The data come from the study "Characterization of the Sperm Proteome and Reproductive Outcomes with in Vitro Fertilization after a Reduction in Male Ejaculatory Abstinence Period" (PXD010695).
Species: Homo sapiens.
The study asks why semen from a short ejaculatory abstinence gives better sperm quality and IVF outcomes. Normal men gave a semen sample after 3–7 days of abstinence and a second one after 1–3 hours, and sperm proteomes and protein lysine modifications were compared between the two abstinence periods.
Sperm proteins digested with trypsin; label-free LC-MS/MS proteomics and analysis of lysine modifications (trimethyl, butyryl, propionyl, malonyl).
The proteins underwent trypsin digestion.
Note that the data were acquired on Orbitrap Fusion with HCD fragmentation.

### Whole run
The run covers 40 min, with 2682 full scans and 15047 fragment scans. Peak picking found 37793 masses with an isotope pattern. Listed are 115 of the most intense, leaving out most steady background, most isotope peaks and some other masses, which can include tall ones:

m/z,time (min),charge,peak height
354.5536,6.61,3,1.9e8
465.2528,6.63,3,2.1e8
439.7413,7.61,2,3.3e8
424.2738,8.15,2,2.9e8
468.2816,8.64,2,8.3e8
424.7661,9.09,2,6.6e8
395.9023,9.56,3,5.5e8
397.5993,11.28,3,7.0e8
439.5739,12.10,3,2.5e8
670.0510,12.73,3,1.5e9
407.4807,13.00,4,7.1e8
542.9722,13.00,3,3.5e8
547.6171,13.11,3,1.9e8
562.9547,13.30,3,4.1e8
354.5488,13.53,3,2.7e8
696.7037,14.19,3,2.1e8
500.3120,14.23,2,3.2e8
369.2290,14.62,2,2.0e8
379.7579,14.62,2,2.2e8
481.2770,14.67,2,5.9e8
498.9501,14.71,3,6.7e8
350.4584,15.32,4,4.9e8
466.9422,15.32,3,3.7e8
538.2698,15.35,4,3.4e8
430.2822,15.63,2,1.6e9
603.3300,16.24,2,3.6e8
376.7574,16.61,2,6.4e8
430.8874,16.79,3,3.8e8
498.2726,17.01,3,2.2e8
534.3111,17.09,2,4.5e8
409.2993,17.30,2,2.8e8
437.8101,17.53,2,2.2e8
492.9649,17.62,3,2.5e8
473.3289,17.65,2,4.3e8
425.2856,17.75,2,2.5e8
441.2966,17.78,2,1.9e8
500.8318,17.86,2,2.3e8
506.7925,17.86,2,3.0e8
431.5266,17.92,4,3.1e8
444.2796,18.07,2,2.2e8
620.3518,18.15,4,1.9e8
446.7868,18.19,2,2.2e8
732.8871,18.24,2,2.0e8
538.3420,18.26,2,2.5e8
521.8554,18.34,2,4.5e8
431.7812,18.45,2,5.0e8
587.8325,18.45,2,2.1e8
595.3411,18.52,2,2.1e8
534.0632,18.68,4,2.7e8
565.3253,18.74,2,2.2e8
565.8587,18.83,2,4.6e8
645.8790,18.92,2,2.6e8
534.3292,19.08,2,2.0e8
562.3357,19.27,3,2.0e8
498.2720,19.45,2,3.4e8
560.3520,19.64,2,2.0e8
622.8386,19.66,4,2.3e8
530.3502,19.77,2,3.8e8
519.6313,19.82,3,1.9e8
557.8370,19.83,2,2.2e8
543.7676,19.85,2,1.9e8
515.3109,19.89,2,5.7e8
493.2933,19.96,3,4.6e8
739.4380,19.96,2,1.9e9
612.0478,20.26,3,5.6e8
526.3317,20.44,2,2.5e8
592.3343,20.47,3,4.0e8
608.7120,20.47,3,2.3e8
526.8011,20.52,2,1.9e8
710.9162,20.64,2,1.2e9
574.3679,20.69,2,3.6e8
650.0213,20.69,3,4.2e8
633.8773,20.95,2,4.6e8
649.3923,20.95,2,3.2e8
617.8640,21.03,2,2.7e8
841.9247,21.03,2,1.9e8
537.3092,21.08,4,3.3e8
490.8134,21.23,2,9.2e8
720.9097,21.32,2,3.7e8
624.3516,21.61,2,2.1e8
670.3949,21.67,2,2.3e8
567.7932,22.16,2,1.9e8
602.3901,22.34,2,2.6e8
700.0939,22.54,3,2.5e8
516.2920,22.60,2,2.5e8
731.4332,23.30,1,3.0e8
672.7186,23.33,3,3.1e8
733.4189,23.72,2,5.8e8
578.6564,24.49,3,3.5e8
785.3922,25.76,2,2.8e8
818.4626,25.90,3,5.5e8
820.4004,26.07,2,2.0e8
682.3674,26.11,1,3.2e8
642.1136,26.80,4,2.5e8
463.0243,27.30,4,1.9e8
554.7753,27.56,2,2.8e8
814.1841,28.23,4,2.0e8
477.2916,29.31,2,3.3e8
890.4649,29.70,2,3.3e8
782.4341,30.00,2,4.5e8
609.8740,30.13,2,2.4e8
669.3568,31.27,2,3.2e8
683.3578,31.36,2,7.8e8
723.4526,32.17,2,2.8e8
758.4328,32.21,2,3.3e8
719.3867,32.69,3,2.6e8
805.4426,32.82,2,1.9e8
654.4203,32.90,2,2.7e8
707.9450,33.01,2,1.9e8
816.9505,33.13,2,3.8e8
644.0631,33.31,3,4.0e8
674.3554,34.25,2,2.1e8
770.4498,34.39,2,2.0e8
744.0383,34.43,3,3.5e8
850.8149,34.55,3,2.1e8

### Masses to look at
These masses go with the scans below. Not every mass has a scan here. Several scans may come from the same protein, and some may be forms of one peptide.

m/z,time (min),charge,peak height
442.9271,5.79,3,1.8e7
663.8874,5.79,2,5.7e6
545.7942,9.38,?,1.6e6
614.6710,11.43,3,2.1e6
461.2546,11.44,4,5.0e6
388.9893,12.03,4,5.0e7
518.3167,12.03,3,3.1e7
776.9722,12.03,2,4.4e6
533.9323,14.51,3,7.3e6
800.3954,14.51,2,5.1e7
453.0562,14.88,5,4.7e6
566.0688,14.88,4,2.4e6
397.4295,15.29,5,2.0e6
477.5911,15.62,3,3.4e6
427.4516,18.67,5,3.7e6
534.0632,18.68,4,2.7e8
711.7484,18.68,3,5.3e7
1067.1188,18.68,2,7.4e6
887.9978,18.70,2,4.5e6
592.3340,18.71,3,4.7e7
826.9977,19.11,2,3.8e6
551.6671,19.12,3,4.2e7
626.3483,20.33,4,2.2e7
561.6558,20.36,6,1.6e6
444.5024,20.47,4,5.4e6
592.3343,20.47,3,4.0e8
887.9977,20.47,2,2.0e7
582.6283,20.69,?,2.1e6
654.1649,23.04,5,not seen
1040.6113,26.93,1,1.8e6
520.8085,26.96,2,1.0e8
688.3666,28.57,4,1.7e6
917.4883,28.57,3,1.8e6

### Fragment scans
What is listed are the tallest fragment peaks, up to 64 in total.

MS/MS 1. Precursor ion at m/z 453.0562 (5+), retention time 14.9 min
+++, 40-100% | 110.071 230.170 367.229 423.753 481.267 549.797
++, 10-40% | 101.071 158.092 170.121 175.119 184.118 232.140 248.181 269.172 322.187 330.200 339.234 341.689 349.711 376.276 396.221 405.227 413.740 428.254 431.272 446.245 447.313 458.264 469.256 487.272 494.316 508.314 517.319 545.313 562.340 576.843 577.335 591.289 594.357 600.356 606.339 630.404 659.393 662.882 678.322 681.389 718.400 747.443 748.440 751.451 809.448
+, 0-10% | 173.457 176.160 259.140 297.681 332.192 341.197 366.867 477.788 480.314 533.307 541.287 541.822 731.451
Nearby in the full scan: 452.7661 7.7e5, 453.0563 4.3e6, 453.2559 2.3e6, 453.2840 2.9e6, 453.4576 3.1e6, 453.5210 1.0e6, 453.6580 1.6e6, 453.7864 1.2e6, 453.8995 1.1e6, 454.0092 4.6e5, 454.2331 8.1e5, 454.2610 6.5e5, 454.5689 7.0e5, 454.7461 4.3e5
Ions assigned:
175.119,y(1) +R
232.140,y(2) +G
423.753,y(5)^2+ +K[TMT6plex]QE
481.267,y(6)^2+ +N[Deamidated]
549.797,y(7)^2+ +H
366.867,y(7)^3+
606.339,y(8)^2+ +L
662.882,y(9)^2+ +L
367.229,b(1) +[TMT6plex]-H
184.118,b(1)^2+
480.314,b(2) +L
269.172,b(3)^2+ +G
594.357,b(4) +G
297.681,b(4)^2+
681.389,b(5) +S
341.197,b(5)^2+
809.448,b(6) +Q
405.227,b(6)^2+
469.256,b(7)^2+ +Q
158.092,y(1)-NH3
541.287,y(7)-NH3^2+
718.400,y(10)-NH3^2+
332.192,b(5)-H2O^2+
396.221,b(6)-H2O^2+
339.234,a(1)
101.071,immonium Q
110.071,immonium H
230.170,tag ion
Assignment: [TMT6plex]-HLGGSQQLLHN[Deamidated]K[TMT6plex]QEGR - 95%
From: Semenogelin-1 (SEMG1, P04279)

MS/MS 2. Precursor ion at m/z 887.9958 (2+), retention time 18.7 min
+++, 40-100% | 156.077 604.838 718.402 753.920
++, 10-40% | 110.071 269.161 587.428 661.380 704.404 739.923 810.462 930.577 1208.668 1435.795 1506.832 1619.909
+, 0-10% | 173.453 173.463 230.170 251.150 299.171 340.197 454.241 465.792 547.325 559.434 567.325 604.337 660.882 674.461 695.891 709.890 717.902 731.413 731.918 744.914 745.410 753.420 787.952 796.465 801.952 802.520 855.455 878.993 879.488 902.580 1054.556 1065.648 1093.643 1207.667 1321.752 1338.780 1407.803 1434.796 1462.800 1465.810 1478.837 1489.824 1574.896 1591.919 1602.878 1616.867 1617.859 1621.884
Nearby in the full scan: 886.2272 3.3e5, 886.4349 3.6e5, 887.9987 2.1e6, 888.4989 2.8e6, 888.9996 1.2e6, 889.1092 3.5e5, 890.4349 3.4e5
Ions assigned:
156.077,y(1) +H
269.161,y(2) +L
340.197,y(3) +A
454.241,y(4) +N
567.325,y(5) +L
587.428,b(1) +[TMT6plex]-K[TMT6plex]
674.461,b(2) +S
802.520,b(3) +Q
930.577,b(4) +Q
1093.643,b(5) +Y
547.325,b(5)^2+
1208.668,b(6) +D
604.838,b(6)^2+
1321.752,b(7) +L
661.380,b(7)^2+
1435.795,b(8) +N
718.402,b(8)^2+
1506.832,b(9) +A
753.920,b(9)^2+
1619.909,b(10) +L
810.462,b(10)^2+
251.150,y(2)-H2O
709.890,b(8)-NH3^2+
744.914,b(9)-H2O^2+
745.410,b(9)-NH3^2+
1602.878,b(10)-NH3
801.952,b(10)-NH3^2+
559.434,a(1)
902.580,a(4)
1065.648,a(5)
1407.803,a(8)
1478.837,a(9)
1591.919,a(10)
878.993,precursor-H2O^2+
879.488,precursor-NH3^2+
299.171,int LNA
110.071,immonium H
230.170,tag ion
Assignment: [TMT6plex]-K[TMT6plex]SQQYDLNALH - 99%
From: Semenogelin-1 (SEMG1, P04279) (or a close relative)

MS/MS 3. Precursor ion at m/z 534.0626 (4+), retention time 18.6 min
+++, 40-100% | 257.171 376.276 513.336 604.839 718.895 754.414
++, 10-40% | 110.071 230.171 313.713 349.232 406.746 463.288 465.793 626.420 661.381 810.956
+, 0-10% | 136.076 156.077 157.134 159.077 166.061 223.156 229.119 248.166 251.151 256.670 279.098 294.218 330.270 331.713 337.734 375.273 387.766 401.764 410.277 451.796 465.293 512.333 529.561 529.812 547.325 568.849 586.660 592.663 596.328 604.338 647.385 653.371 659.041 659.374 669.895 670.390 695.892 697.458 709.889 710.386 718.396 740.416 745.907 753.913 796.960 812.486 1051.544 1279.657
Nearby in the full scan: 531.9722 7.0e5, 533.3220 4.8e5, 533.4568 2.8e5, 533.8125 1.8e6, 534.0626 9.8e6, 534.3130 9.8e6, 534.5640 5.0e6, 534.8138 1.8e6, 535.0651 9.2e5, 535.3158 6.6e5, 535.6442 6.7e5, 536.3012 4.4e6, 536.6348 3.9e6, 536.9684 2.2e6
Against scan 2, this peptide measures about 358.24 Da heavier. The two peak together, so the shorter may have broken off the longer in the ion source. The peaks in common include scan 2's b(5)^2+, b(6)^2+ and b(7)^2+. Moved by the same mass: that scan's y(4) to 812.486 (y(5) here).
Ions assigned:
376.276,y(1) +K[TMT6plex]
513.336,y(2) +H
257.171,y(2)^2+
626.420,y(3) +L
313.713,y(3)^2+
697.458,y(4) +A
349.232,y(4)^2+
812.486,y(5) +N[Deamidated]
406.746,y(5)^2+
463.288,y(6)^2+ +L
294.218,b(1)^2+ +[TMT6plex]-K[TMT6plex]
337.734,b(2)^2+ +S
401.764,b(3)^2+ +Q
465.793,b(4)^2+ +Q
547.325,b(5)^2+ +Y
604.839,b(6)^2+ +D
661.381,b(7)^2+ +L
718.895,b(8)^2+ +N[Deamidated]
754.414,b(9)^2+ +A
810.956,b(10)^2+ +L
586.660,b(11)^3+ +H
596.328,b(6)-NH3^2+
709.889,b(8)-H2O^2+
710.386,b(8)-NH3^2+
529.561,precursor-H2O^4+
529.812,precursor-NH3^4+
223.156,int LH-CO
229.119,int DL
251.151,int LH
279.098,int YD
110.071,immonium H
136.076,immonium Y
230.171,tag ion
Assignment: [TMT6plex]-K[TMT6plex]SQQYDLN[Deamidated]ALHK[TMT6plex] - 99%
From: Semenogelin-1 (SEMG1, P04279) (or a close relative)

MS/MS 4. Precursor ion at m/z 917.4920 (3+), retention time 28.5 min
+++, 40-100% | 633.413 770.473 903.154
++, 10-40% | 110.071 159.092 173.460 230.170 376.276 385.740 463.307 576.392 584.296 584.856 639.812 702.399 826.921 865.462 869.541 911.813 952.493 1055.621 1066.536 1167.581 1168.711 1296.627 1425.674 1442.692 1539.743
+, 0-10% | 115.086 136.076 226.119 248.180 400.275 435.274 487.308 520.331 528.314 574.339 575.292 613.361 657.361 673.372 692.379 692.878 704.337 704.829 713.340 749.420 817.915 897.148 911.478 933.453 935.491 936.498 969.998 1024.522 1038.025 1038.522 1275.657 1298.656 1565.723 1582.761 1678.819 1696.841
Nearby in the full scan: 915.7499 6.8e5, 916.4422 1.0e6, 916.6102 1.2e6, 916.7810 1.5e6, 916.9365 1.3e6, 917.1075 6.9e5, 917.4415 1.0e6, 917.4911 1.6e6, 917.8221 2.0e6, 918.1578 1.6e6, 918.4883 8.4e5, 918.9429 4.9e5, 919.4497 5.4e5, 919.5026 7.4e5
Ions assigned:
376.276,y(1) +K[TMT6plex]
463.307,y(2) +S
576.392,y(3) +L
633.413,y(4) +G
770.473,y(5) +H
385.740,y(5)^2+
869.541,y(6) +V
435.274,y(6)^2+
1055.621,y(7) +W
528.314,y(7)^2+
1168.711,y(8) +L
584.856,y(8)^2+
400.275,b(2) +[TMT6plex]-GI
487.308,b(3) +S
574.339,b(4) +S
702.399,b(5) +Q
865.462,b(6) +Y
952.493,b(7) +S
1066.536,b(8) +N
1167.581,b(9) +T
1296.627,b(10) +E
1425.674,b(11) +E
1582.761,b(12) +R[Deamidated]
1565.723,b(12)-NH3
1678.819,b(13)-NH3
911.478,precursor-H2O^3+
911.813,precursor-NH3^3+
110.071,immonium H
136.076,immonium Y
159.092,immonium W
230.170,tag ion
Assignment: [TMT6plex]-GISSQYSNTEER[Deamidated]LWVHGLSK[TMT6plex] - 90%
From: Semenogelin-1 (SEMG1, P04279)

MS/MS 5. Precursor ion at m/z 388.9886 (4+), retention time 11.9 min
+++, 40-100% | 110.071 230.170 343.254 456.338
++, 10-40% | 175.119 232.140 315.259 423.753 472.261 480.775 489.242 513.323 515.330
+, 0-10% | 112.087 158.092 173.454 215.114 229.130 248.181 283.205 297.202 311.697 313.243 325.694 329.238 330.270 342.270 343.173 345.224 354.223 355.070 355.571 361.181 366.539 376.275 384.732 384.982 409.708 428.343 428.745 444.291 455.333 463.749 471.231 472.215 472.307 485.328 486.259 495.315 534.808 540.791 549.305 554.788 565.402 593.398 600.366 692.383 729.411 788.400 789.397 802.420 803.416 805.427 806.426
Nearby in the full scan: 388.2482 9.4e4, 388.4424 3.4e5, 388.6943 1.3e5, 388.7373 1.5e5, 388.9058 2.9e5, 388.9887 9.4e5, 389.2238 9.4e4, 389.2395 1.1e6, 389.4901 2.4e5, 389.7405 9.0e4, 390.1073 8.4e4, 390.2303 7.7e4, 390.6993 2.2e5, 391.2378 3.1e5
Compared with scan 1, the neutral mass is about 708.32 Da lighter. The peaks in common include scan 1's y(1), y(2) and y(5)^2+.
Ions assigned:
175.119,y(1) +R
232.140,y(2) +G
361.181,y(3) +E
489.242,y(4) +Q
423.753,y(5)^2+ +K[TMT6plex]
480.775,y(6)^2+ +N
549.305,y(7)^2+ +H
366.539,y(7)^3+
343.254,b(1) +[TMT6plex]-L
456.338,b(2) +L
593.398,b(3) +H
297.202,b(3)^2+
354.223,b(4)^2+ +N
355.571,b(5)^3+ +K[TMT6plex]
158.092,y(1)-NH3
215.114,y(2)-NH3
343.173,y(3)-H2O
471.231,y(4)-H2O
472.215,y(4)-NH3
472.261,y(6)-NH3^2+
540.791,y(7)-NH3^2+
315.259,a(1)
428.343,a(2)
565.402,a(3)
384.732,precursor-NH3^4+
472.307,int NK[TMT6plex]
600.366,int NK[TMT6plex]Q
729.411,int NK[TMT6plex]QE
110.071,immonium H
112.087,immonium R-NH3
230.170,tag ion
384.982,precursor-NH3^4+ iso1
Assignment: [TMT6plex]-LLHNK[TMT6plex]QEGR - 99%
From: Semenogelin-1 (SEMG1, P04279)

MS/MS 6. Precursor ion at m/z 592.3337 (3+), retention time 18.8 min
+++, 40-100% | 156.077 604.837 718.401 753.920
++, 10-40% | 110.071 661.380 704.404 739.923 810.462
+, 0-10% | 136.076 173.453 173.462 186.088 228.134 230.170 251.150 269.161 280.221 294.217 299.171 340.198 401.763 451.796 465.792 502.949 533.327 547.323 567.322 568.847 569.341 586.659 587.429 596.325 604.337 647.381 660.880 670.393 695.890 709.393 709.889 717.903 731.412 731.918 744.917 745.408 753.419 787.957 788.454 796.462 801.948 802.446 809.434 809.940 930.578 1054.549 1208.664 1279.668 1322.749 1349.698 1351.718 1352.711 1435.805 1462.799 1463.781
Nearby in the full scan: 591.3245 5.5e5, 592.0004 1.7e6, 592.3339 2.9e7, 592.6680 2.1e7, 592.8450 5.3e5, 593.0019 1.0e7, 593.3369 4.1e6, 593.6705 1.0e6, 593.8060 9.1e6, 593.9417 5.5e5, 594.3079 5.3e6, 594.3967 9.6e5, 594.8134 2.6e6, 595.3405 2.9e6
The same neutral mass as scan 2, in a different charge state and at about the same time. Recurring here: that scan's b(8), b(8)^2+, b(9)^2+, b(10)^2+, y(1), y(2), y(3) and y(5).
Ions assigned:
156.077,y(1) +H
269.161,y(2) +L
340.198,y(3) +A
567.322,y(5) +LN
587.429,b(1) +[TMT6plex]-K[TMT6plex]
294.217,b(1)^2+
401.763,b(3)^2+ +SQ
930.578,b(4) +Q
465.792,b(4)^2+
547.323,b(5)^2+ +Y
1208.664,b(6) +D
604.837,b(6)^2+
661.380,b(7)^2+ +L
1435.805,b(8) +N
718.401,b(8)^2+
753.920,b(9)^2+ +A
810.462,b(10)^2+ +L
251.150,y(2)-H2O
596.325,b(6)-NH3^2+
709.393,b(8)-H2O^2+
709.889,b(8)-NH3^2+
744.917,b(9)-H2O^2+
745.408,b(9)-NH3^2+
801.948,b(10)-NH3^2+
586.659,precursor-NH3^3+
186.088,int NA
228.134,int LN
299.171,int LNA
110.071,immonium H
136.076,immonium Y
230.170,tag ion
802.446,b(10)-NH3^2+ iso1
Assignment: [TMT6plex]-K[TMT6plex]SQQYDLNALH - 99%
From: Semenogelin-1 (SEMG1, P04279) (or a close relative)

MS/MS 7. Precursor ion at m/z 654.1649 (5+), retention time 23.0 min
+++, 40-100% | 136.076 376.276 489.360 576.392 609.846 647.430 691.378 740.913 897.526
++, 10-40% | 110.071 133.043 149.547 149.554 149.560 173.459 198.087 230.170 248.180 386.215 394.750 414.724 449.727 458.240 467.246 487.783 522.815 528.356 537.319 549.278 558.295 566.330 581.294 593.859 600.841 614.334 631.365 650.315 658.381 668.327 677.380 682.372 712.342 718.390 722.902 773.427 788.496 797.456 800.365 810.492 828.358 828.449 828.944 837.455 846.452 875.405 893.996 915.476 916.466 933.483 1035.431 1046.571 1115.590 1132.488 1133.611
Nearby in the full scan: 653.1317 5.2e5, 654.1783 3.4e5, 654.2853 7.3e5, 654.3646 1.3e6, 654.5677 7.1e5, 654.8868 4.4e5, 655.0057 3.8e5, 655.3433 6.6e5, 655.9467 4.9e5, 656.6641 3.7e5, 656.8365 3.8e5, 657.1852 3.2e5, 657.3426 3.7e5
Ions assigned:
788.496,y(4)
394.750,y(4)^2+
487.783,y(6)^2+ +AN[Deamidated]
537.319,y(7)^2+ +V
593.859,y(8)^2+ +L
658.381,y(9)^2+ +E
722.902,y(10)^2+ +E
773.427,y(11)^2+ +T
837.455,y(12)^2+ +Q
893.996,y(13)^2+ +L
522.815,b(6)^2+
566.330,b(7)^2+ +S
609.846,b(8)^2+ +S
691.378,b(9)^2+ +Y
740.913,b(10)^2+ +V
797.456,b(11)^2+ +L
828.449,y(12)-H2O^2+
828.944,y(12)-NH3^2+
600.841,b(8)-H2O^2+
682.372,b(9)-H2O^2+
136.076,immonium Y
230.170,tag ion
Assignment: [TMT6plex]-K[TMT6plex]QGGSQSSYVLQTEELVAN[Deamidated]K[TMT6plex]QQR - 98%
From: Semenogelin-1 (SEMG1, P04279)

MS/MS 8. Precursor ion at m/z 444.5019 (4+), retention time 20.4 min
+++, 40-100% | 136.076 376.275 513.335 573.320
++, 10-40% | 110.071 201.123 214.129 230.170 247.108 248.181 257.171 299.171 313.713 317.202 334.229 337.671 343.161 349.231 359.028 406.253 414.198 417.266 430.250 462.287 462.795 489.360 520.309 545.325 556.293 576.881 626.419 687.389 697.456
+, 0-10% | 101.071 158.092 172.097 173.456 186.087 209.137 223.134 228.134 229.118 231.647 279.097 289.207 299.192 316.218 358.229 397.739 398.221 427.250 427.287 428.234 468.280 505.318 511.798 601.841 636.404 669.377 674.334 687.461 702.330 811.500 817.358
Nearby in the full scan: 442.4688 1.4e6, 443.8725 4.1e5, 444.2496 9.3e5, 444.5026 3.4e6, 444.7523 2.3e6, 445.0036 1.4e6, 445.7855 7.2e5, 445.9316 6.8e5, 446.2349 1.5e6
Relative to scan 3, this peptide measures about 358.24 Da lighter. The peaks in common include scan 3's y(1), y(2), y(2)^2+, y(3), y(3)^2+, y(4) and y(4)^2+.
Ions assigned:
376.275,y(1) +K[TMT6plex]
513.335,y(2) +H
257.171,y(2)^2+
626.419,y(3) +L
313.713,y(3)^2+
697.456,y(4) +A
349.231,y(4)^2+
811.500,y(5) +N
406.253,y(5)^2+
462.795,y(6)^2+ +L
520.309,y(7)^2+ +D
601.841,y(8)^2+ +Y
317.202,b(1) +[TMT6plex]-S
573.320,b(3) +QQ
397.739,y(5)-NH3^2+
511.798,y(7)-NH3^2+
427.250,b(2)-H2O
428.234,b(2)-NH3
556.293,b(3)-NH3
289.207,a(1)
417.266,a(2)
545.325,a(3)
158.092,int NA-CO
186.087,int NA
201.123,int DL-CO
228.134,int LN
229.118,int DL
279.097,int YD
299.171,int LNA
343.161,int DLN
414.198,int DLNA
101.071,immonium Q
110.071,immonium H
136.076,immonium Y
230.170,tag ion
Assignment: [TMT6plex]-SQQYDLNALHK[TMT6plex] - 99%
From: Semenogelin-1 (SEMG1, P04279) (or a close relative)

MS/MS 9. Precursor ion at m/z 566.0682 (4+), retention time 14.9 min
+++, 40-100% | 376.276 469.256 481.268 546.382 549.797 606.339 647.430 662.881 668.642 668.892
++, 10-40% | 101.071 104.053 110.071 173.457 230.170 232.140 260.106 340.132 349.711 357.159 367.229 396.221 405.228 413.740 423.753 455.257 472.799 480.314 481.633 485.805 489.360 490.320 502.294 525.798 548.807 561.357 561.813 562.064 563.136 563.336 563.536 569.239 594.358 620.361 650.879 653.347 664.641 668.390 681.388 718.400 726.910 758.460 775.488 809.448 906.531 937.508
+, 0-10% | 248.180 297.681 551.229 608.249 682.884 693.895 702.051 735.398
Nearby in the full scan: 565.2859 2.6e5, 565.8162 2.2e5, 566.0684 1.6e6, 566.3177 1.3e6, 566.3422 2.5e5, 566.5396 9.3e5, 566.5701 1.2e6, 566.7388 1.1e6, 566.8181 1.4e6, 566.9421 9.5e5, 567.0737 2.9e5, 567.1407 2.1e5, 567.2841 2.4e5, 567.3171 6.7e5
Same neutral mass as scan 1, in a different charge state and at about the same time. The peaks in common include that scan's b(6)^2+, b(7)^2+, y(2), y(5)^2+, y(6)^2+, y(7)^2+, y(8)^2+ and y(9)^2+.
Ions assigned:
232.140,y(2) +GR
423.753,y(5)^2+ +K[TMT6plex]QE
481.268,y(6)^2+ +N[Deamidated]
549.797,y(7)^2+ +H
606.339,y(8)^2+ +L
662.881,y(9)^2+ +L
726.910,y(10)^2+ +Q
367.229,b(1) +[TMT6plex]-H
480.314,b(2) +L
594.358,b(4) +GG
297.681,b(4)^2+
681.388,b(5) +S
809.448,b(6) +Q
405.228,b(6)^2+
937.508,b(7) +Q
469.256,b(7)^2+
525.798,b(8)^2+ +L
718.400,y(10)-NH3^2+
396.221,b(6)-H2O^2+
561.813,precursor-NH3^4+
101.071,immonium Q
110.071,immonium H
230.170,tag ion
562.064,precursor-NH3^4+ iso1
Assignment: [TMT6plex]-HLGGSQQLLHN[Deamidated]K[TMT6plex]QEGR - 95%
From: Semenogelin-1 (SEMG1, P04279)

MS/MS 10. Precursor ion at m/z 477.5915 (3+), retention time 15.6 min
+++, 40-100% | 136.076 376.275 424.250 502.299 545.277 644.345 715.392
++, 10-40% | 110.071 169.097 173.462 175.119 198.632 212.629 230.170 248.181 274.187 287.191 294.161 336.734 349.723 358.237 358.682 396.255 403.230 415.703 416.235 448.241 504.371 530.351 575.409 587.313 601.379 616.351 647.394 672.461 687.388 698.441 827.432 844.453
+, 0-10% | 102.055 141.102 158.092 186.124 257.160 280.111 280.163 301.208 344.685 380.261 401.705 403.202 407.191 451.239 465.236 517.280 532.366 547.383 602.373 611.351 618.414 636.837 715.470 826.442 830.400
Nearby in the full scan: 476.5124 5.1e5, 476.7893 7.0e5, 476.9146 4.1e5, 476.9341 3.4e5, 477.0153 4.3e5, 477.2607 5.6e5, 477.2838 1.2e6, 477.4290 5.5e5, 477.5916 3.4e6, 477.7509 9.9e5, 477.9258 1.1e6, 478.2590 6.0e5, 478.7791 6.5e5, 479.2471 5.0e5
Ions assigned:
175.119,y(1) +R
274.187,y(2) +V
403.230,y(3) +E
502.299,y(4) +V
844.453,y(7) +Q[Deamidated]NV
287.191,b(1) +[TMT6plex]-G
424.250,b(2) +H
212.629,b(2)^2+
587.313,b(3) +Y
294.161,b(3)^2+
358.682,b(4)^2+ +Q[Deamidated]
830.400,b(5) +N
415.703,b(5)^2+
465.236,b(6)^2+ +V
158.092,y(1)-NH3
257.160,y(2)-NH3
826.442,y(7)-H2O
827.432,y(7)-NH3
407.191,b(5)-NH3^2+
396.255,a(2)
102.055,immonium E
110.071,immonium H
136.076,immonium Y
230.170,tag ion
Assignment: [TMT6plex]-GHYQ[Deamidated]NVVEVR - 50%; or [TMT6plex]-GHYQN[Deamidated]VVEVR - 45%
Same sequence; the site is what is uncertain.
From: Semenogelin-1 (SEMG1, P04279)

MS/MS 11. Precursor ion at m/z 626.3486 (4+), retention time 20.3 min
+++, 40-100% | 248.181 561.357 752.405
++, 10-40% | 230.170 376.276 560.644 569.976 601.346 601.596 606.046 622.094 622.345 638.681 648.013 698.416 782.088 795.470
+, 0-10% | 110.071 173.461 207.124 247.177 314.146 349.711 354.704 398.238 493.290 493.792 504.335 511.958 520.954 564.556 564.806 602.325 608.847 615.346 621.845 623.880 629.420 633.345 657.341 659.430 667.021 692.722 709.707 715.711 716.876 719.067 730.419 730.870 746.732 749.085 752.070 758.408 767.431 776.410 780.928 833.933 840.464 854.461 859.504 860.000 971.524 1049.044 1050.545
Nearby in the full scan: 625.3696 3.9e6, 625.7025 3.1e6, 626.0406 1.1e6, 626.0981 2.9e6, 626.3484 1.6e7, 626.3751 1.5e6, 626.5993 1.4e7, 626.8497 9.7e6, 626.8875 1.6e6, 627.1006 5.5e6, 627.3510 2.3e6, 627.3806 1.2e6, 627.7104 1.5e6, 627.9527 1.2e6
Ions assigned:
376.276,y(1) +K[TMT6plex]
504.335,y(2) +Q
561.357,y(3) +G
698.416,y(4) +H
349.711,y(4)^2+
795.470,y(5) +P
398.238,y(5)^2+
780.928,b(13)^2+
520.954,b(13)^3+
854.461,b(14)^2+ +F
569.976,b(14)^3+
602.325,b(15)^3+ +P
971.524,b(16)^2+ +H
648.013,b(16)^3+
667.021,b(17)^3+ +G
709.707,b(18)^3+ +Q
621.845,precursor-H2O^4+
622.094,precursor-NH3^4+
110.071,immonium H
230.170,tag ion
622.345,precursor-NH3^4+ iso1
Assignment: GGSK[TMT6plex]GRLPSEFSQFPHGQK[TMT6plex] - 65%
From: Semenogelin-1 (SEMG1, P04279), if the peptide is right

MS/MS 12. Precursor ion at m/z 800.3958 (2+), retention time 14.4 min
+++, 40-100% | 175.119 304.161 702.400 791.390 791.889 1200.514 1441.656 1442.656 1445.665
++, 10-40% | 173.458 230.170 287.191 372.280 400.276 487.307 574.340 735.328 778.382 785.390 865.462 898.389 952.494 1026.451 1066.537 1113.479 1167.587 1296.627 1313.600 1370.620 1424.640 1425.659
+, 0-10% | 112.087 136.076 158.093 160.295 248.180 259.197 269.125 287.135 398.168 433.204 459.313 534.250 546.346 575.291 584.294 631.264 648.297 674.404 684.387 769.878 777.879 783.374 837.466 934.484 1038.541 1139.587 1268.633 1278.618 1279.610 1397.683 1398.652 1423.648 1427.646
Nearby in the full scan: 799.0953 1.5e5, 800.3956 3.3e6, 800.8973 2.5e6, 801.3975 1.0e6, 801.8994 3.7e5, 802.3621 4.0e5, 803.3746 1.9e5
Compared with scan 4, this peptide measures about 1150.68 Da lighter. The peaks in common include that scan's b(4), b(5), b(6), b(7), b(8), b(9), b(10) and b(11).
Ions assigned:
175.119,y(1) +R
304.161,y(2) +E
433.204,y(3) +E
534.250,y(4) +T
648.297,y(5) +N
735.328,y(6) +S
898.389,y(7) +Y
1026.451,y(8) +Q
1113.479,y(9) +S
1200.514,y(10) +S
1313.600,y(11) +I
287.191,b(1) +[TMT6plex]-G
400.276,b(2) +I
487.307,b(3) +S
574.340,b(4) +S
702.400,b(5) +Q
865.462,b(6) +Y
952.494,b(7) +S
1066.537,b(8) +N
1167.587,b(9) +T
1296.627,b(10) +E
1425.659,b(11) +E
158.093,y(1)-NH3
287.135,y(2)-NH3
631.264,y(5)-NH3
684.387,b(5)-H2O
934.484,b(7)-H2O
1278.618,b(10)-H2O
1279.610,b(10)-NH3
259.197,a(1)
372.280,a(2)
459.313,a(3)
546.346,a(4)
674.404,a(5)
837.466,a(6)
1038.541,a(8)
1139.587,a(9)
1268.633,a(10)
1397.683,a(11)
791.390,precursor-H2O^2+
112.087,immonium R-NH3
136.076,immonium Y
230.170,tag ion
791.889,precursor-H2O^2+ iso1
Assignment: [TMT6plex]-GISSQYSNTEER - 99%
From: Semenogelin-1 (SEMG1, P04279)

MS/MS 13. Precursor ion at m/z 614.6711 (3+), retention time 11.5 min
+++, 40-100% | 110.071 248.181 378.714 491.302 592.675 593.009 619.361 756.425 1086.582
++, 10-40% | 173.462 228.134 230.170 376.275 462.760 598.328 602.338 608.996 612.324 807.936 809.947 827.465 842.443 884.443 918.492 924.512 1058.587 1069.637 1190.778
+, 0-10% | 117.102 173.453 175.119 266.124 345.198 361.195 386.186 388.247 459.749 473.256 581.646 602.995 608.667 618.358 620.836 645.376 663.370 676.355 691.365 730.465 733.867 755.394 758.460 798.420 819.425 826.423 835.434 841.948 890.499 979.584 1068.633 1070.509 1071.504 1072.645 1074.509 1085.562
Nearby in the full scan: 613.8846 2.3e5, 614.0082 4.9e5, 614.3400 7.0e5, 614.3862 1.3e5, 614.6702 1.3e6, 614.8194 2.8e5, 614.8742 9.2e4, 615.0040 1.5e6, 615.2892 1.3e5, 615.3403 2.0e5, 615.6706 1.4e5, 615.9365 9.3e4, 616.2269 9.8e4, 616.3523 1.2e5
Ions assigned:
376.275,y(1) +K[TMT6plex]
491.302,y(2) +D
619.361,y(3) +Q
756.425,y(4) +H
378.714,y(4)^2+
827.465,y(5) +A
924.512,y(6) +P
462.760,y(6)^2+
645.376,b(4)
758.460,b(5) +L
918.492,b(6) +C[Carbamidomethyl]
1086.582,b(8) +PA
612.324,b(9)^2+ +H
676.355,b(10)^2+ +Q
733.867,b(11)^2+ +D
602.338,y(3)-NH3
730.465,a(5)
890.499,a(6)
1058.587,a(8)
608.667,precursor-H2O^3+
608.996,precursor-NH3^3+
266.124,int HQ
110.071,immonium H
230.170,tag ion
Assignment: [TMT6plex]-VQTSLC[Carbamidomethyl]PAHQDK[TMT6plex] - 99%
From: Semenogelin-1 (SEMG1, P04279)

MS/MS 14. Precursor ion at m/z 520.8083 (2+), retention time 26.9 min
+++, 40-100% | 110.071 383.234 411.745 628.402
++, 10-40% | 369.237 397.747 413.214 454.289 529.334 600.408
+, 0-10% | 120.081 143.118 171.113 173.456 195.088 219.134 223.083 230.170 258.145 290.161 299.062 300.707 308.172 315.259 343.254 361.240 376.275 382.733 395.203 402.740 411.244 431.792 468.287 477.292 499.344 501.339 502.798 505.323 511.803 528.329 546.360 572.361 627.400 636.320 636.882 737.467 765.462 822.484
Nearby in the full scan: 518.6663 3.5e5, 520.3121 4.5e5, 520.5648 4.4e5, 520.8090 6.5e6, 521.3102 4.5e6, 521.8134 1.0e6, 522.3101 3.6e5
Ions assigned:
219.134,y(2) +LS
413.214,y(4) +HG
343.254,b(1) +[TMT6plex]-L
529.334,b(2) +W
628.402,b(3) +V
765.462,b(4) +H
383.234,b(4)^2+
822.484,b(5) +G
411.745,b(5)^2+
468.287,b(6)^2+ +L
258.145,y(3)-H2O
395.203,y(4)-H2O
402.740,b(5)-H2O^2+
315.259,a(1)
501.339,a(2)
600.408,a(3)
737.467,a(4)
511.803,precursor-H2O^2+
143.118,int GL-CO
171.113,int GL
195.088,int HG
308.172,int HGL
110.071,immonium H
230.170,tag ion
Assignment: [TMT6plex]-LWVHGLS - 95%
From: Semenogelin-1 (SEMG1, P04279) (or a close relative)

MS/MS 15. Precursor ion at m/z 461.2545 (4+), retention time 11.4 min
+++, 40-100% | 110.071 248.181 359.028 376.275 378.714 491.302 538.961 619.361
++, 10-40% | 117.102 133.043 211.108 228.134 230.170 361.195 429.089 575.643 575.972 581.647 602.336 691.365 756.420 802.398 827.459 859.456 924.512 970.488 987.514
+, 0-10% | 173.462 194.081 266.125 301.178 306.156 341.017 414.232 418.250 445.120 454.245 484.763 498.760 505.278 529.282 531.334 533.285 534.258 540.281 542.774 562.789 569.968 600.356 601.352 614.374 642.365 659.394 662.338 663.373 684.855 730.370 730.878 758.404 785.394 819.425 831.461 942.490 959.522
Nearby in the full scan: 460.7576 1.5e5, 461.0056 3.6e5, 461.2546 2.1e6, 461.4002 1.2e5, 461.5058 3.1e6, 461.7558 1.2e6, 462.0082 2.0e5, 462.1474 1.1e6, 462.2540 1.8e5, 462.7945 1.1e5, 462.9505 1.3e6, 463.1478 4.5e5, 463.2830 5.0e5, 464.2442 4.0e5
The same neutral mass as scan 13, in a different charge state and at about the same time. Recurring here: scan 13's y(1), y(2), y(3), y(4), y(4)^2+, y(5) and y(6).
Ions assigned:
376.275,y(1) +K[TMT6plex]
491.302,y(2) +D
619.361,y(3) +Q
756.420,y(4) +H
378.714,y(4)^2+
827.459,y(5) +A
414.232,y(5)^2+
924.512,y(6) +P
542.774,y(7)^2+ +C[Carbamidomethyl]
601.352,y(3)-H2O
602.336,y(3)-NH3
301.178,y(3)-H2O^2+
454.245,y(6)-NH3^2+
534.258,y(7)-NH3^2+
306.156,int PAH
110.071,immonium H
133.043,immonium C(cam)
230.170,tag ion
Assignment: [TMT6plex]-VQTSLC[Carbamidomethyl]PAHQDK[TMT6plex] - 99%
From: Semenogelin-1 (SEMG1, P04279)

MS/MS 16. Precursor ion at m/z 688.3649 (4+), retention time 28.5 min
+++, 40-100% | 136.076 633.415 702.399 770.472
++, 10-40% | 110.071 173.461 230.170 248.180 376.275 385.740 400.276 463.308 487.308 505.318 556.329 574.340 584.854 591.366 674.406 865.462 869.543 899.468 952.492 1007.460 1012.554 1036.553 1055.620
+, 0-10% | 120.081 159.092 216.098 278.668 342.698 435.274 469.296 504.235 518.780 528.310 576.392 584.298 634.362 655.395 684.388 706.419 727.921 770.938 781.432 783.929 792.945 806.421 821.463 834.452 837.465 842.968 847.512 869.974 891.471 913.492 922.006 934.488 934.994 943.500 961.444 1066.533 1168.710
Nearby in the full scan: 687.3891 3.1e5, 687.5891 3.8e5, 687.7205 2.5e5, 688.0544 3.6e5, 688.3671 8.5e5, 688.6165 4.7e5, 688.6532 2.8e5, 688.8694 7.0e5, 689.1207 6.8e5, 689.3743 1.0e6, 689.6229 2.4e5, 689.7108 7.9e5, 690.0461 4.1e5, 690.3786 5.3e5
The same neutral mass as scan 4, in a different charge state and at about the same time. Shared peaks include that scan's y(5), y(5)^2+, y(6), y(6)^2+, y(7), y(7)^2+, y(8) and y(8)^2+.
Ions assigned:
376.275,y(1) +K[TMT6plex]
463.308,y(2) +S
576.392,y(3) +L
633.415,y(4) +G
770.472,y(5) +H
385.740,y(5)^2+
869.543,y(6) +V
435.274,y(6)^2+
1055.620,y(7) +W
528.310,y(7)^2+
1168.710,y(8) +L
584.854,y(8)^2+
727.921,y(10)^2+ +ER[Deamidated]
842.968,y(12)^2+ +TE
943.500,y(14)^2+ +SN
400.276,b(2) +[TMT6plex]-GI
487.308,b(3) +S
574.340,b(4) +S
702.399,b(5) +Q
865.462,b(6) +Y
952.492,b(7) +S
1066.533,b(8) +N
783.929,y(11)-NH3^2+
834.452,y(12)-NH3^2+
891.471,y(13)-NH3^2+
934.994,y(14)-NH3^2+
469.296,b(3)-H2O
556.329,b(4)-H2O
684.388,b(5)-H2O
934.488,b(7)-H2O
674.406,a(5)
837.465,a(6)
216.098,int SQ
110.071,immonium H
136.076,immonium Y
159.092,immonium W
230.170,tag ion
Assignment: [TMT6plex]-GISSQYSNTEER[Deamidated]LWVHGLSK[TMT6plex] - 90%
From: Semenogelin-1 (SEMG1, P04279)

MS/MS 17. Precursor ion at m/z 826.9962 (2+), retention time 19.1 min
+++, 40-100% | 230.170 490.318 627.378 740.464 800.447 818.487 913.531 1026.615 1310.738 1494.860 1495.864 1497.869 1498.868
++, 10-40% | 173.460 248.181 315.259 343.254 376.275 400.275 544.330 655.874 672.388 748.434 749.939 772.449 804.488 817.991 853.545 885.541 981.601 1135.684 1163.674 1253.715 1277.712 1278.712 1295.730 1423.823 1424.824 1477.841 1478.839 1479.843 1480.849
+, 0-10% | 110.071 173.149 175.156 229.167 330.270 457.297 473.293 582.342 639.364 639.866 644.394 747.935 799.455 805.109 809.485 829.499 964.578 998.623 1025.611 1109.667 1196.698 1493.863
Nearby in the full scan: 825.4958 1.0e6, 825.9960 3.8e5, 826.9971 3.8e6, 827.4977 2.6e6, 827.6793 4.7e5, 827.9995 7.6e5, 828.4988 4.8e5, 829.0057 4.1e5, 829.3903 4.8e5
Ions assigned:
376.275,y(1) +K[TMT6plex]
490.318,y(2) +N
627.378,y(3) +H
740.464,y(4) +L
853.545,y(5) +L
981.601,y(6) +Q
1109.667,y(7) +Q
1196.698,y(8) +S
1253.715,y(9) +G
1310.738,y(10) +G
655.874,y(10)^2+
343.254,b(1) +[TMT6plex]-L
400.275,b(2) +G
457.297,b(3) +G
544.330,b(4) +S
672.388,b(5) +Q
800.447,b(6) +Q
913.531,b(7) +L
1026.615,b(8) +L
1163.674,b(9) +H
582.342,b(9)^2+
1277.712,b(10) +N
639.364,b(10)^2+
473.293,y(2)-NH3
964.578,y(6)-NH3
315.259,a(1)
644.394,a(5)
772.449,a(6)
885.541,a(7)
998.623,a(8)
1135.684,a(9)
817.991,precursor-H2O^2+
818.487,precursor-NH3^2+
110.071,immonium H
230.170,tag ion
639.866,b(10)^2+ iso1
1278.712,b(10) iso1
Assignment: [TMT6plex]-LGGSQQLLHNK[TMT6plex] - 99%
From: Semenogelin-1 (SEMG1, P04279)

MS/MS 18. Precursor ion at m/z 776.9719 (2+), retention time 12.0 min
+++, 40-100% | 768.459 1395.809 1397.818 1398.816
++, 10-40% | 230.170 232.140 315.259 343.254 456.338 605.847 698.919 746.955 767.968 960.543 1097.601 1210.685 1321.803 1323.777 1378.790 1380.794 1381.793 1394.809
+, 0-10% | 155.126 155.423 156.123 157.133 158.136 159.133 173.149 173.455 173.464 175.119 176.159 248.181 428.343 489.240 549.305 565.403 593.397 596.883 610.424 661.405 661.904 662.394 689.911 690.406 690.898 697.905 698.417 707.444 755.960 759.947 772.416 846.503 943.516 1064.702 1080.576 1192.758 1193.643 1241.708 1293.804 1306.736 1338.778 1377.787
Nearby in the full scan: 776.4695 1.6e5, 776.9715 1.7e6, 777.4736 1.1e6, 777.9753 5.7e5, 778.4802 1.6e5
The same neutral mass as scan 5, at another charge and at about the same time. Shared peaks include scan 5's b(1), b(2), b(3), y(1), y(2), y(4) and y(7)^2+.
Ions assigned:
175.119,y(1) +R
232.140,y(2) +G
489.240,y(4) +QE
846.503,y(5) +K[TMT6plex]
960.543,y(6) +N
1097.601,y(7) +H
549.305,y(7)^2+
1210.685,y(8) +L
605.847,y(8)^2+
343.254,b(1) +[TMT6plex]-L
456.338,b(2) +L
593.397,b(3) +H
707.444,b(4) +N
1064.702,b(5) +K[TMT6plex]
1192.758,b(6) +Q
596.883,b(6)^2+
1321.803,b(7) +E
661.405,b(7)^2+
689.911,b(8)^2+ +G
943.516,y(6)-NH3
1080.576,y(7)-NH3
315.259,a(1)
428.343,a(2)
565.403,a(3)
1293.804,a(7)
767.968,precursor-H2O^2+
768.459,precursor-NH3^2+
230.170,tag ion
661.904,b(7)^2+ iso1
690.406,b(8)^2+ iso1
Assignment: [TMT6plex]-LLHNK[TMT6plex]QEGR - 99%
From: Semenogelin-1 (SEMG1, P04279)

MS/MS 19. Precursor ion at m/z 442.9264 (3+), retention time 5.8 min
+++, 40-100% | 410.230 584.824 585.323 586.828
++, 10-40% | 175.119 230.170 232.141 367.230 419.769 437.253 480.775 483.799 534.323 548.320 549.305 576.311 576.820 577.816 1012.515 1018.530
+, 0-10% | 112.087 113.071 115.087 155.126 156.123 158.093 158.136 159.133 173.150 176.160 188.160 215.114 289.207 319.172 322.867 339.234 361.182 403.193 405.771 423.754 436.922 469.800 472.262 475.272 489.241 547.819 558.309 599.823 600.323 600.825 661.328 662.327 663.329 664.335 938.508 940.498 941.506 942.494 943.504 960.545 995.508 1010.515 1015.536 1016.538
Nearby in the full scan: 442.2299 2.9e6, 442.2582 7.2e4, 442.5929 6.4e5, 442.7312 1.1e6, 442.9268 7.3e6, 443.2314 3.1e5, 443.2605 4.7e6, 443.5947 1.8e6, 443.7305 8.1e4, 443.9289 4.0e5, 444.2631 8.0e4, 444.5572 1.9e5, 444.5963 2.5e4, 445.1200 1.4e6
Against scan 5, the neutral mass is about 226.17 Da lighter. The peaks in common include that scan's y(1), y(2), y(3), y(4), y(5)^2+ and y(6)^2+. Shifted by that mass: that scan's b(3) to 367.230 (b(1) here).
Ions assigned:
175.119,y(1) +R
232.141,y(2) +G
361.182,y(3) +E
489.241,y(4) +Q
423.754,y(5)^2+ +K[TMT6plex]
960.545,y(6) +N
480.775,y(6)^2+
367.230,b(1) +[TMT6plex]-H
419.769,b(3)^2+ +NK[TMT6plex]
483.799,b(4)^2+ +Q
548.320,b(5)^2+ +E
158.093,y(1)-NH3
215.114,y(2)-NH3
472.262,y(6)-NH3^2+
339.234,a(1)
436.922,precursor-H2O^3+
437.253,precursor-NH3^3+
112.087,immonium R-NH3
230.170,tag ion
Assignment: [TMT6plex]-HNK[TMT6plex]QEGR - 99%
From: Semenogelin-1 (SEMG1, P04279)

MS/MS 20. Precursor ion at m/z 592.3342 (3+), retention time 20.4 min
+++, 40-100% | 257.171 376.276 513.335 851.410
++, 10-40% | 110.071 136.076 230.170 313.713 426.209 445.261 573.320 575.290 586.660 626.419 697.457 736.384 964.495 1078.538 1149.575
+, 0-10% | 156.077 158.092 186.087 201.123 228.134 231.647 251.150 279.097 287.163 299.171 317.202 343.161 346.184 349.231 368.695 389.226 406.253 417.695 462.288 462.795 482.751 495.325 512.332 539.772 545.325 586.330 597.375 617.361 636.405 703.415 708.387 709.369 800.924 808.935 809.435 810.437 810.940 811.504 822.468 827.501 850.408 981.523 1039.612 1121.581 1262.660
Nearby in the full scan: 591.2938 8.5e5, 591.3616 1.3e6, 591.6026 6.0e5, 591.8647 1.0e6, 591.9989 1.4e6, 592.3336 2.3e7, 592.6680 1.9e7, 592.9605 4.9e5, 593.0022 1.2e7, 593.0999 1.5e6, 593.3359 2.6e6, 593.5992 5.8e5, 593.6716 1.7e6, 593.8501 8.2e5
Same neutral mass as scan 8, at another charge and at about the same time. Shared peaks include scan 8's y(2)^2+, y(3), y(3)^2+, y(4), y(4)^2+, y(5), y(5)^2+ and y(6)^2+.
Ions assigned:
376.276,y(1) +K[TMT6plex]
513.335,y(2) +H
257.171,y(2)^2+
626.419,y(3) +L
313.713,y(3)^2+
697.457,y(4) +A
349.231,y(4)^2+
811.504,y(5) +N
406.253,y(5)^2+
462.795,y(6)^2+ +L
1039.612,y(7) +D
317.202,b(1) +[TMT6plex]-S
445.261,b(2) +Q
573.320,b(3) +Q
736.384,b(4) +Y
851.410,b(5) +D
964.495,b(6) +L
1078.538,b(7) +N
1149.575,b(8) +A
1262.660,b(9) +L
495.325,y(2)-H2O
545.325,a(3)
708.387,a(4)
1121.581,a(8)
586.330,precursor-H2O^3+
586.660,precursor-NH3^3+
158.092,int NA-CO
186.087,int NA
228.134,int LN
251.150,int LH
279.097,int YD
299.171,int LNA
343.161,int DLN
110.071,immonium H
136.076,immonium Y
230.170,tag ion
Assignment: [TMT6plex]-SQQYDLNALHK[TMT6plex] - 99%
From: Semenogelin-1 (SEMG1, P04279) (or a close relative)

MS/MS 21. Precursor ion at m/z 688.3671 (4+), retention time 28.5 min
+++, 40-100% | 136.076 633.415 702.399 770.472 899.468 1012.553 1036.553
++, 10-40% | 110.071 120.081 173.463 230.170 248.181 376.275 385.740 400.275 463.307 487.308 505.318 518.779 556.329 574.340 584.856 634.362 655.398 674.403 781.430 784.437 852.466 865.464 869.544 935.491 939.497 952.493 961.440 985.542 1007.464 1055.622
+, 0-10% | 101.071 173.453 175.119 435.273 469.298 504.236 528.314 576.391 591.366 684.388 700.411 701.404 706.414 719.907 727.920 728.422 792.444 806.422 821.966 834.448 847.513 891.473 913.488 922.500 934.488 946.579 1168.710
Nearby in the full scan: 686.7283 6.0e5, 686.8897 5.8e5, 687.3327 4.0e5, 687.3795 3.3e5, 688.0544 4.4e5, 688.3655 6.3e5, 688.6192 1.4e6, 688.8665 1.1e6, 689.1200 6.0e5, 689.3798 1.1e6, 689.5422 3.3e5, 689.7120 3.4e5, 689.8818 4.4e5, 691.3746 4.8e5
Same precursor as scan 16 and at about the same time. The peaks in common include scan 16's y(5)^2+, y(6), y(6)^2+, y(7), y(7)^2+, y(8), y(8)^2+ and y(10)^2+.
Ions assigned:
376.275,y(1) +K[TMT6plex]
463.307,y(2) +S
576.391,y(3) +L
633.415,y(4) +G
770.472,y(5) +H
385.740,y(5)^2+
869.544,y(6) +V
435.273,y(6)^2+
1055.622,y(7) +W
528.314,y(7)^2+
1168.710,y(8) +L
584.856,y(8)^2+
727.920,y(10)^2+ +ER[Deamidated]
792.444,y(11)^2+ +E
400.275,b(2) +[TMT6plex]-GI
487.308,b(3) +S
574.340,b(4) +S
702.399,b(5) +Q
865.464,b(6) +Y
952.493,b(7) +S
834.448,y(12)-NH3^2+
891.473,y(13)-NH3^2+
469.298,b(3)-H2O
556.329,b(4)-H2O
684.388,b(5)-H2O
934.488,b(7)-H2O
674.403,a(5)
101.071,immonium Q
110.071,immonium H
136.076,immonium Y
230.170,tag ion
728.422,y(10)^2+ iso1
Assignment: [TMT6plex]-GISSQYSNTEER[Deamidated]LWVHGLSK[TMT6plex] - 90%
From: Semenogelin-1 (SEMG1, P04279)

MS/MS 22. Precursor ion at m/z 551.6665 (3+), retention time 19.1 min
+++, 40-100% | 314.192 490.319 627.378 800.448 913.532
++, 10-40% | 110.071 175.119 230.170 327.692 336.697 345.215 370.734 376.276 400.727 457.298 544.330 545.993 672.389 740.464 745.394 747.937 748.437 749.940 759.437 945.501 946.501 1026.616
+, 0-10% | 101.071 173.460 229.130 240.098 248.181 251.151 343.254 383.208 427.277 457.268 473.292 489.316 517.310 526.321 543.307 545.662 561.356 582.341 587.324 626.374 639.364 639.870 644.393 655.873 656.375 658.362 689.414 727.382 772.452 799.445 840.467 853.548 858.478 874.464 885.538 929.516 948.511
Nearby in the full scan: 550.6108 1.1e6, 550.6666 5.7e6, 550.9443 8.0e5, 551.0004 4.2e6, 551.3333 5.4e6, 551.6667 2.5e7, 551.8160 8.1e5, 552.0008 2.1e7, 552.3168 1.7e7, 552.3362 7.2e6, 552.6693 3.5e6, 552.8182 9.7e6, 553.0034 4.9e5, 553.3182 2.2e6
Same neutral mass as scan 17, in a different charge state and at about the same time. The peaks in common include that scan's b(9)^2+, b(10)^2+, y(1), y(2), y(3), y(4), y(5) and y(10)^2+.
Ions assigned:
376.276,y(1) +K[TMT6plex]
490.319,y(2) +N
627.378,y(3) +H
314.192,y(3)^2+
740.464,y(4) +L
370.734,y(4)^2+
853.548,y(5) +L
427.277,y(5)^2+
655.873,y(10)^2+
343.254,b(1) +[TMT6plex]-L
457.298,b(3) +GG
544.330,b(4) +S
672.389,b(5) +Q
800.448,b(6) +Q
913.532,b(7) +L
1026.616,b(8) +L
582.341,b(9)^2+ +H
639.364,b(10)^2+ +N
473.292,y(2)-NH3
526.321,b(4)-H2O
644.393,a(5)
772.452,a(6)
885.538,a(7)
545.662,precursor-H2O^3+
545.993,precursor-NH3^3+
251.151,int LH
101.071,immonium Q
110.071,immonium H
230.170,tag ion
639.870,b(10)^2+ iso1
656.375,y(10)^2+ iso1
Assignment: [TMT6plex]-LGGSQQLLHNK[TMT6plex] - 99%
From: Semenogelin-1 (SEMG1, P04279)

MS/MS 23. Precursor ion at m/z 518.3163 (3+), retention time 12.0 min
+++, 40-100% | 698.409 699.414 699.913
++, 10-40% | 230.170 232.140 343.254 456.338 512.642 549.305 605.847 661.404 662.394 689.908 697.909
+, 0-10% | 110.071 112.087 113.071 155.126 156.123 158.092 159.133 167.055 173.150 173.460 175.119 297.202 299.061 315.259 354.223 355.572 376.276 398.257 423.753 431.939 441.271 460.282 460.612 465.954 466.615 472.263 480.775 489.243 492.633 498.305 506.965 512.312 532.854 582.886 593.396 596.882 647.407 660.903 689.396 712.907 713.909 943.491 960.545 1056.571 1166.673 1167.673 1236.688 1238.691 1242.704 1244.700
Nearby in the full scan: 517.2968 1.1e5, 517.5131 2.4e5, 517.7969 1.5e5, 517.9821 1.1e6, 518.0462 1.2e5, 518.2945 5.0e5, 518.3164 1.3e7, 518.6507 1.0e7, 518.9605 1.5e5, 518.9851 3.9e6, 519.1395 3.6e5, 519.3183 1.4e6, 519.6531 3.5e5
Same neutral mass as scan 5, at another charge and at about the same time. The peaks in common include that scan's b(3)^2+, b(4)^2+, y(1), y(2), y(4), y(5)^2+, y(6)^2+ and y(7)^2+.
Ions assigned:
175.119,y(1) +R
232.140,y(2) +G
489.243,y(4) +QE
423.753,y(5)^2+ +K[TMT6plex]
960.545,y(6) +N
480.775,y(6)^2+
549.305,y(7)^2+ +H
605.847,y(8)^2+ +L
343.254,b(1) +[TMT6plex]-L
456.338,b(2) +L
593.396,b(3) +H
297.202,b(3)^2+
354.223,b(4)^2+ +N
532.854,b(5)^2+ +K[TMT6plex]
596.882,b(6)^2+ +Q
661.404,b(7)^2+ +E
689.908,b(8)^2+ +G
158.092,y(1)-NH3
472.263,y(6)-NH3^2+
315.259,a(1)
512.312,precursor-H2O^3+
512.642,precursor-NH3^3+
110.071,immonium H
112.087,immonium R-NH3
230.170,tag ion
Assignment: [TMT6plex]-LLHNK[TMT6plex]QEGR - 99%
From: Semenogelin-1 (SEMG1, P04279)

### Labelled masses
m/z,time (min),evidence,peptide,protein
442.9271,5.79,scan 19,[TMT6plex]-HNK[TMT6plex]QEGR,SEMG1
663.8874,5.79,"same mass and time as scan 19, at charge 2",[TMT6plex]-HNK[TMT6plex]QEGR,SEMG1
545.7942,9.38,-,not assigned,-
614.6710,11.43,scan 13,[TMT6plex]-VQTSLC[Carbamidomethyl]PAHQDK[TMT6plex],SEMG1
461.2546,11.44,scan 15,[TMT6plex]-VQTSLC[Carbamidomethyl]PAHQDK[TMT6plex],SEMG1
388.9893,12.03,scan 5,[TMT6plex]-LLHNK[TMT6plex]QEGR,SEMG1
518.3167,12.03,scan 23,[TMT6plex]-LLHNK[TMT6plex]QEGR,SEMG1
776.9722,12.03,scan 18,[TMT6plex]-LLHNK[TMT6plex]QEGR,SEMG1
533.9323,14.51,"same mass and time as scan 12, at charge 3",[TMT6plex]-GISSQYSNTEER,SEMG1
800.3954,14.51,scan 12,[TMT6plex]-GISSQYSNTEER,SEMG1
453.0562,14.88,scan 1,[TMT6plex]-HLGGSQQLLHN[Deamidated]K[TMT6plex]QEGR,SEMG1
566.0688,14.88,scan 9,[TMT6plex]-HLGGSQQLLHN[Deamidated]K[TMT6plex]QEGR,SEMG1
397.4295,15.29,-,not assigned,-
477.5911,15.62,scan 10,[TMT6plex]-GHYQ[Deamidated]NVVEVR (site uncertain),SEMG1
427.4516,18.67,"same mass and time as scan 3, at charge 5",[TMT6plex]-K[TMT6plex]SQQYDLN[Deamidated]ALHK[TMT6plex],SEMG1 (or a close relative)
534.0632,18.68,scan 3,[TMT6plex]-K[TMT6plex]SQQYDLN[Deamidated]ALHK[TMT6plex],SEMG1 (or a close relative)
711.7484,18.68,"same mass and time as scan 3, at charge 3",[TMT6plex]-K[TMT6plex]SQQYDLN[Deamidated]ALHK[TMT6plex],SEMG1 (or a close relative)
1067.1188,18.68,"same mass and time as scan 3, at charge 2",[TMT6plex]-K[TMT6plex]SQQYDLN[Deamidated]ALHK[TMT6plex],SEMG1 (or a close relative)
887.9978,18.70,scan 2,[TMT6plex]-K[TMT6plex]SQQYDLNALH,SEMG1 (or a close relative)
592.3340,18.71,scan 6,[TMT6plex]-K[TMT6plex]SQQYDLNALH,SEMG1 (or a close relative)
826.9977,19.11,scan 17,[TMT6plex]-LGGSQQLLHNK[TMT6plex],SEMG1
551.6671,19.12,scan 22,[TMT6plex]-LGGSQQLLHNK[TMT6plex],SEMG1
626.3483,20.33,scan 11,GGSK[TMT6plex]GRLPSEFSQFPHGQK[TMT6plex] (uncertain),"SEMG1, if the peptide is right"
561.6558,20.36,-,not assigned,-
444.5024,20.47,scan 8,[TMT6plex]-SQQYDLNALHK[TMT6plex],SEMG1 (or a close relative)
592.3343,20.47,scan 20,[TMT6plex]-SQQYDLNALHK[TMT6plex],SEMG1 (or a close relative)
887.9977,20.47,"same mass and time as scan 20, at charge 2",[TMT6plex]-SQQYDLNALHK[TMT6plex],SEMG1 (or a close relative)
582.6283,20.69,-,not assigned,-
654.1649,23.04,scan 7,[TMT6plex]-K[TMT6plex]QGGSQSSYVLQTEELVAN[Deamidated]K[TMT6plex]QQR,SEMG1
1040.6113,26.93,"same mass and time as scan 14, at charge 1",[TMT6plex]-LWVHGLS,SEMG1 (or a close relative)
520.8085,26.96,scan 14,[TMT6plex]-LWVHGLS,SEMG1 (or a close relative)
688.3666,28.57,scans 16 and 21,[TMT6plex]-GISSQYSNTEER[Deamidated]LWVHGLSK[TMT6plex],SEMG1
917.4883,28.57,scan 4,[TMT6plex]-GISSQYSNTEER[Deamidated]LWVHGLSK[TMT6plex],SEMG1

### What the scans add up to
- Scans 1, 2, 3, 4, 5, 6, 7, 8, 9, 10, 12, 13, 14, 15, 16, 17, 18, 19, 20, 21, 22 and 23: 13 peptides of Semenogelin-1 (SEMG1, P04279). These scans cover residues 81-92, 99-114, 154-173, 186-208, 218-227 and 234-245 of its 462 residues. 4 of the peptides could also come from a close relative. Scan 11 may belong here too.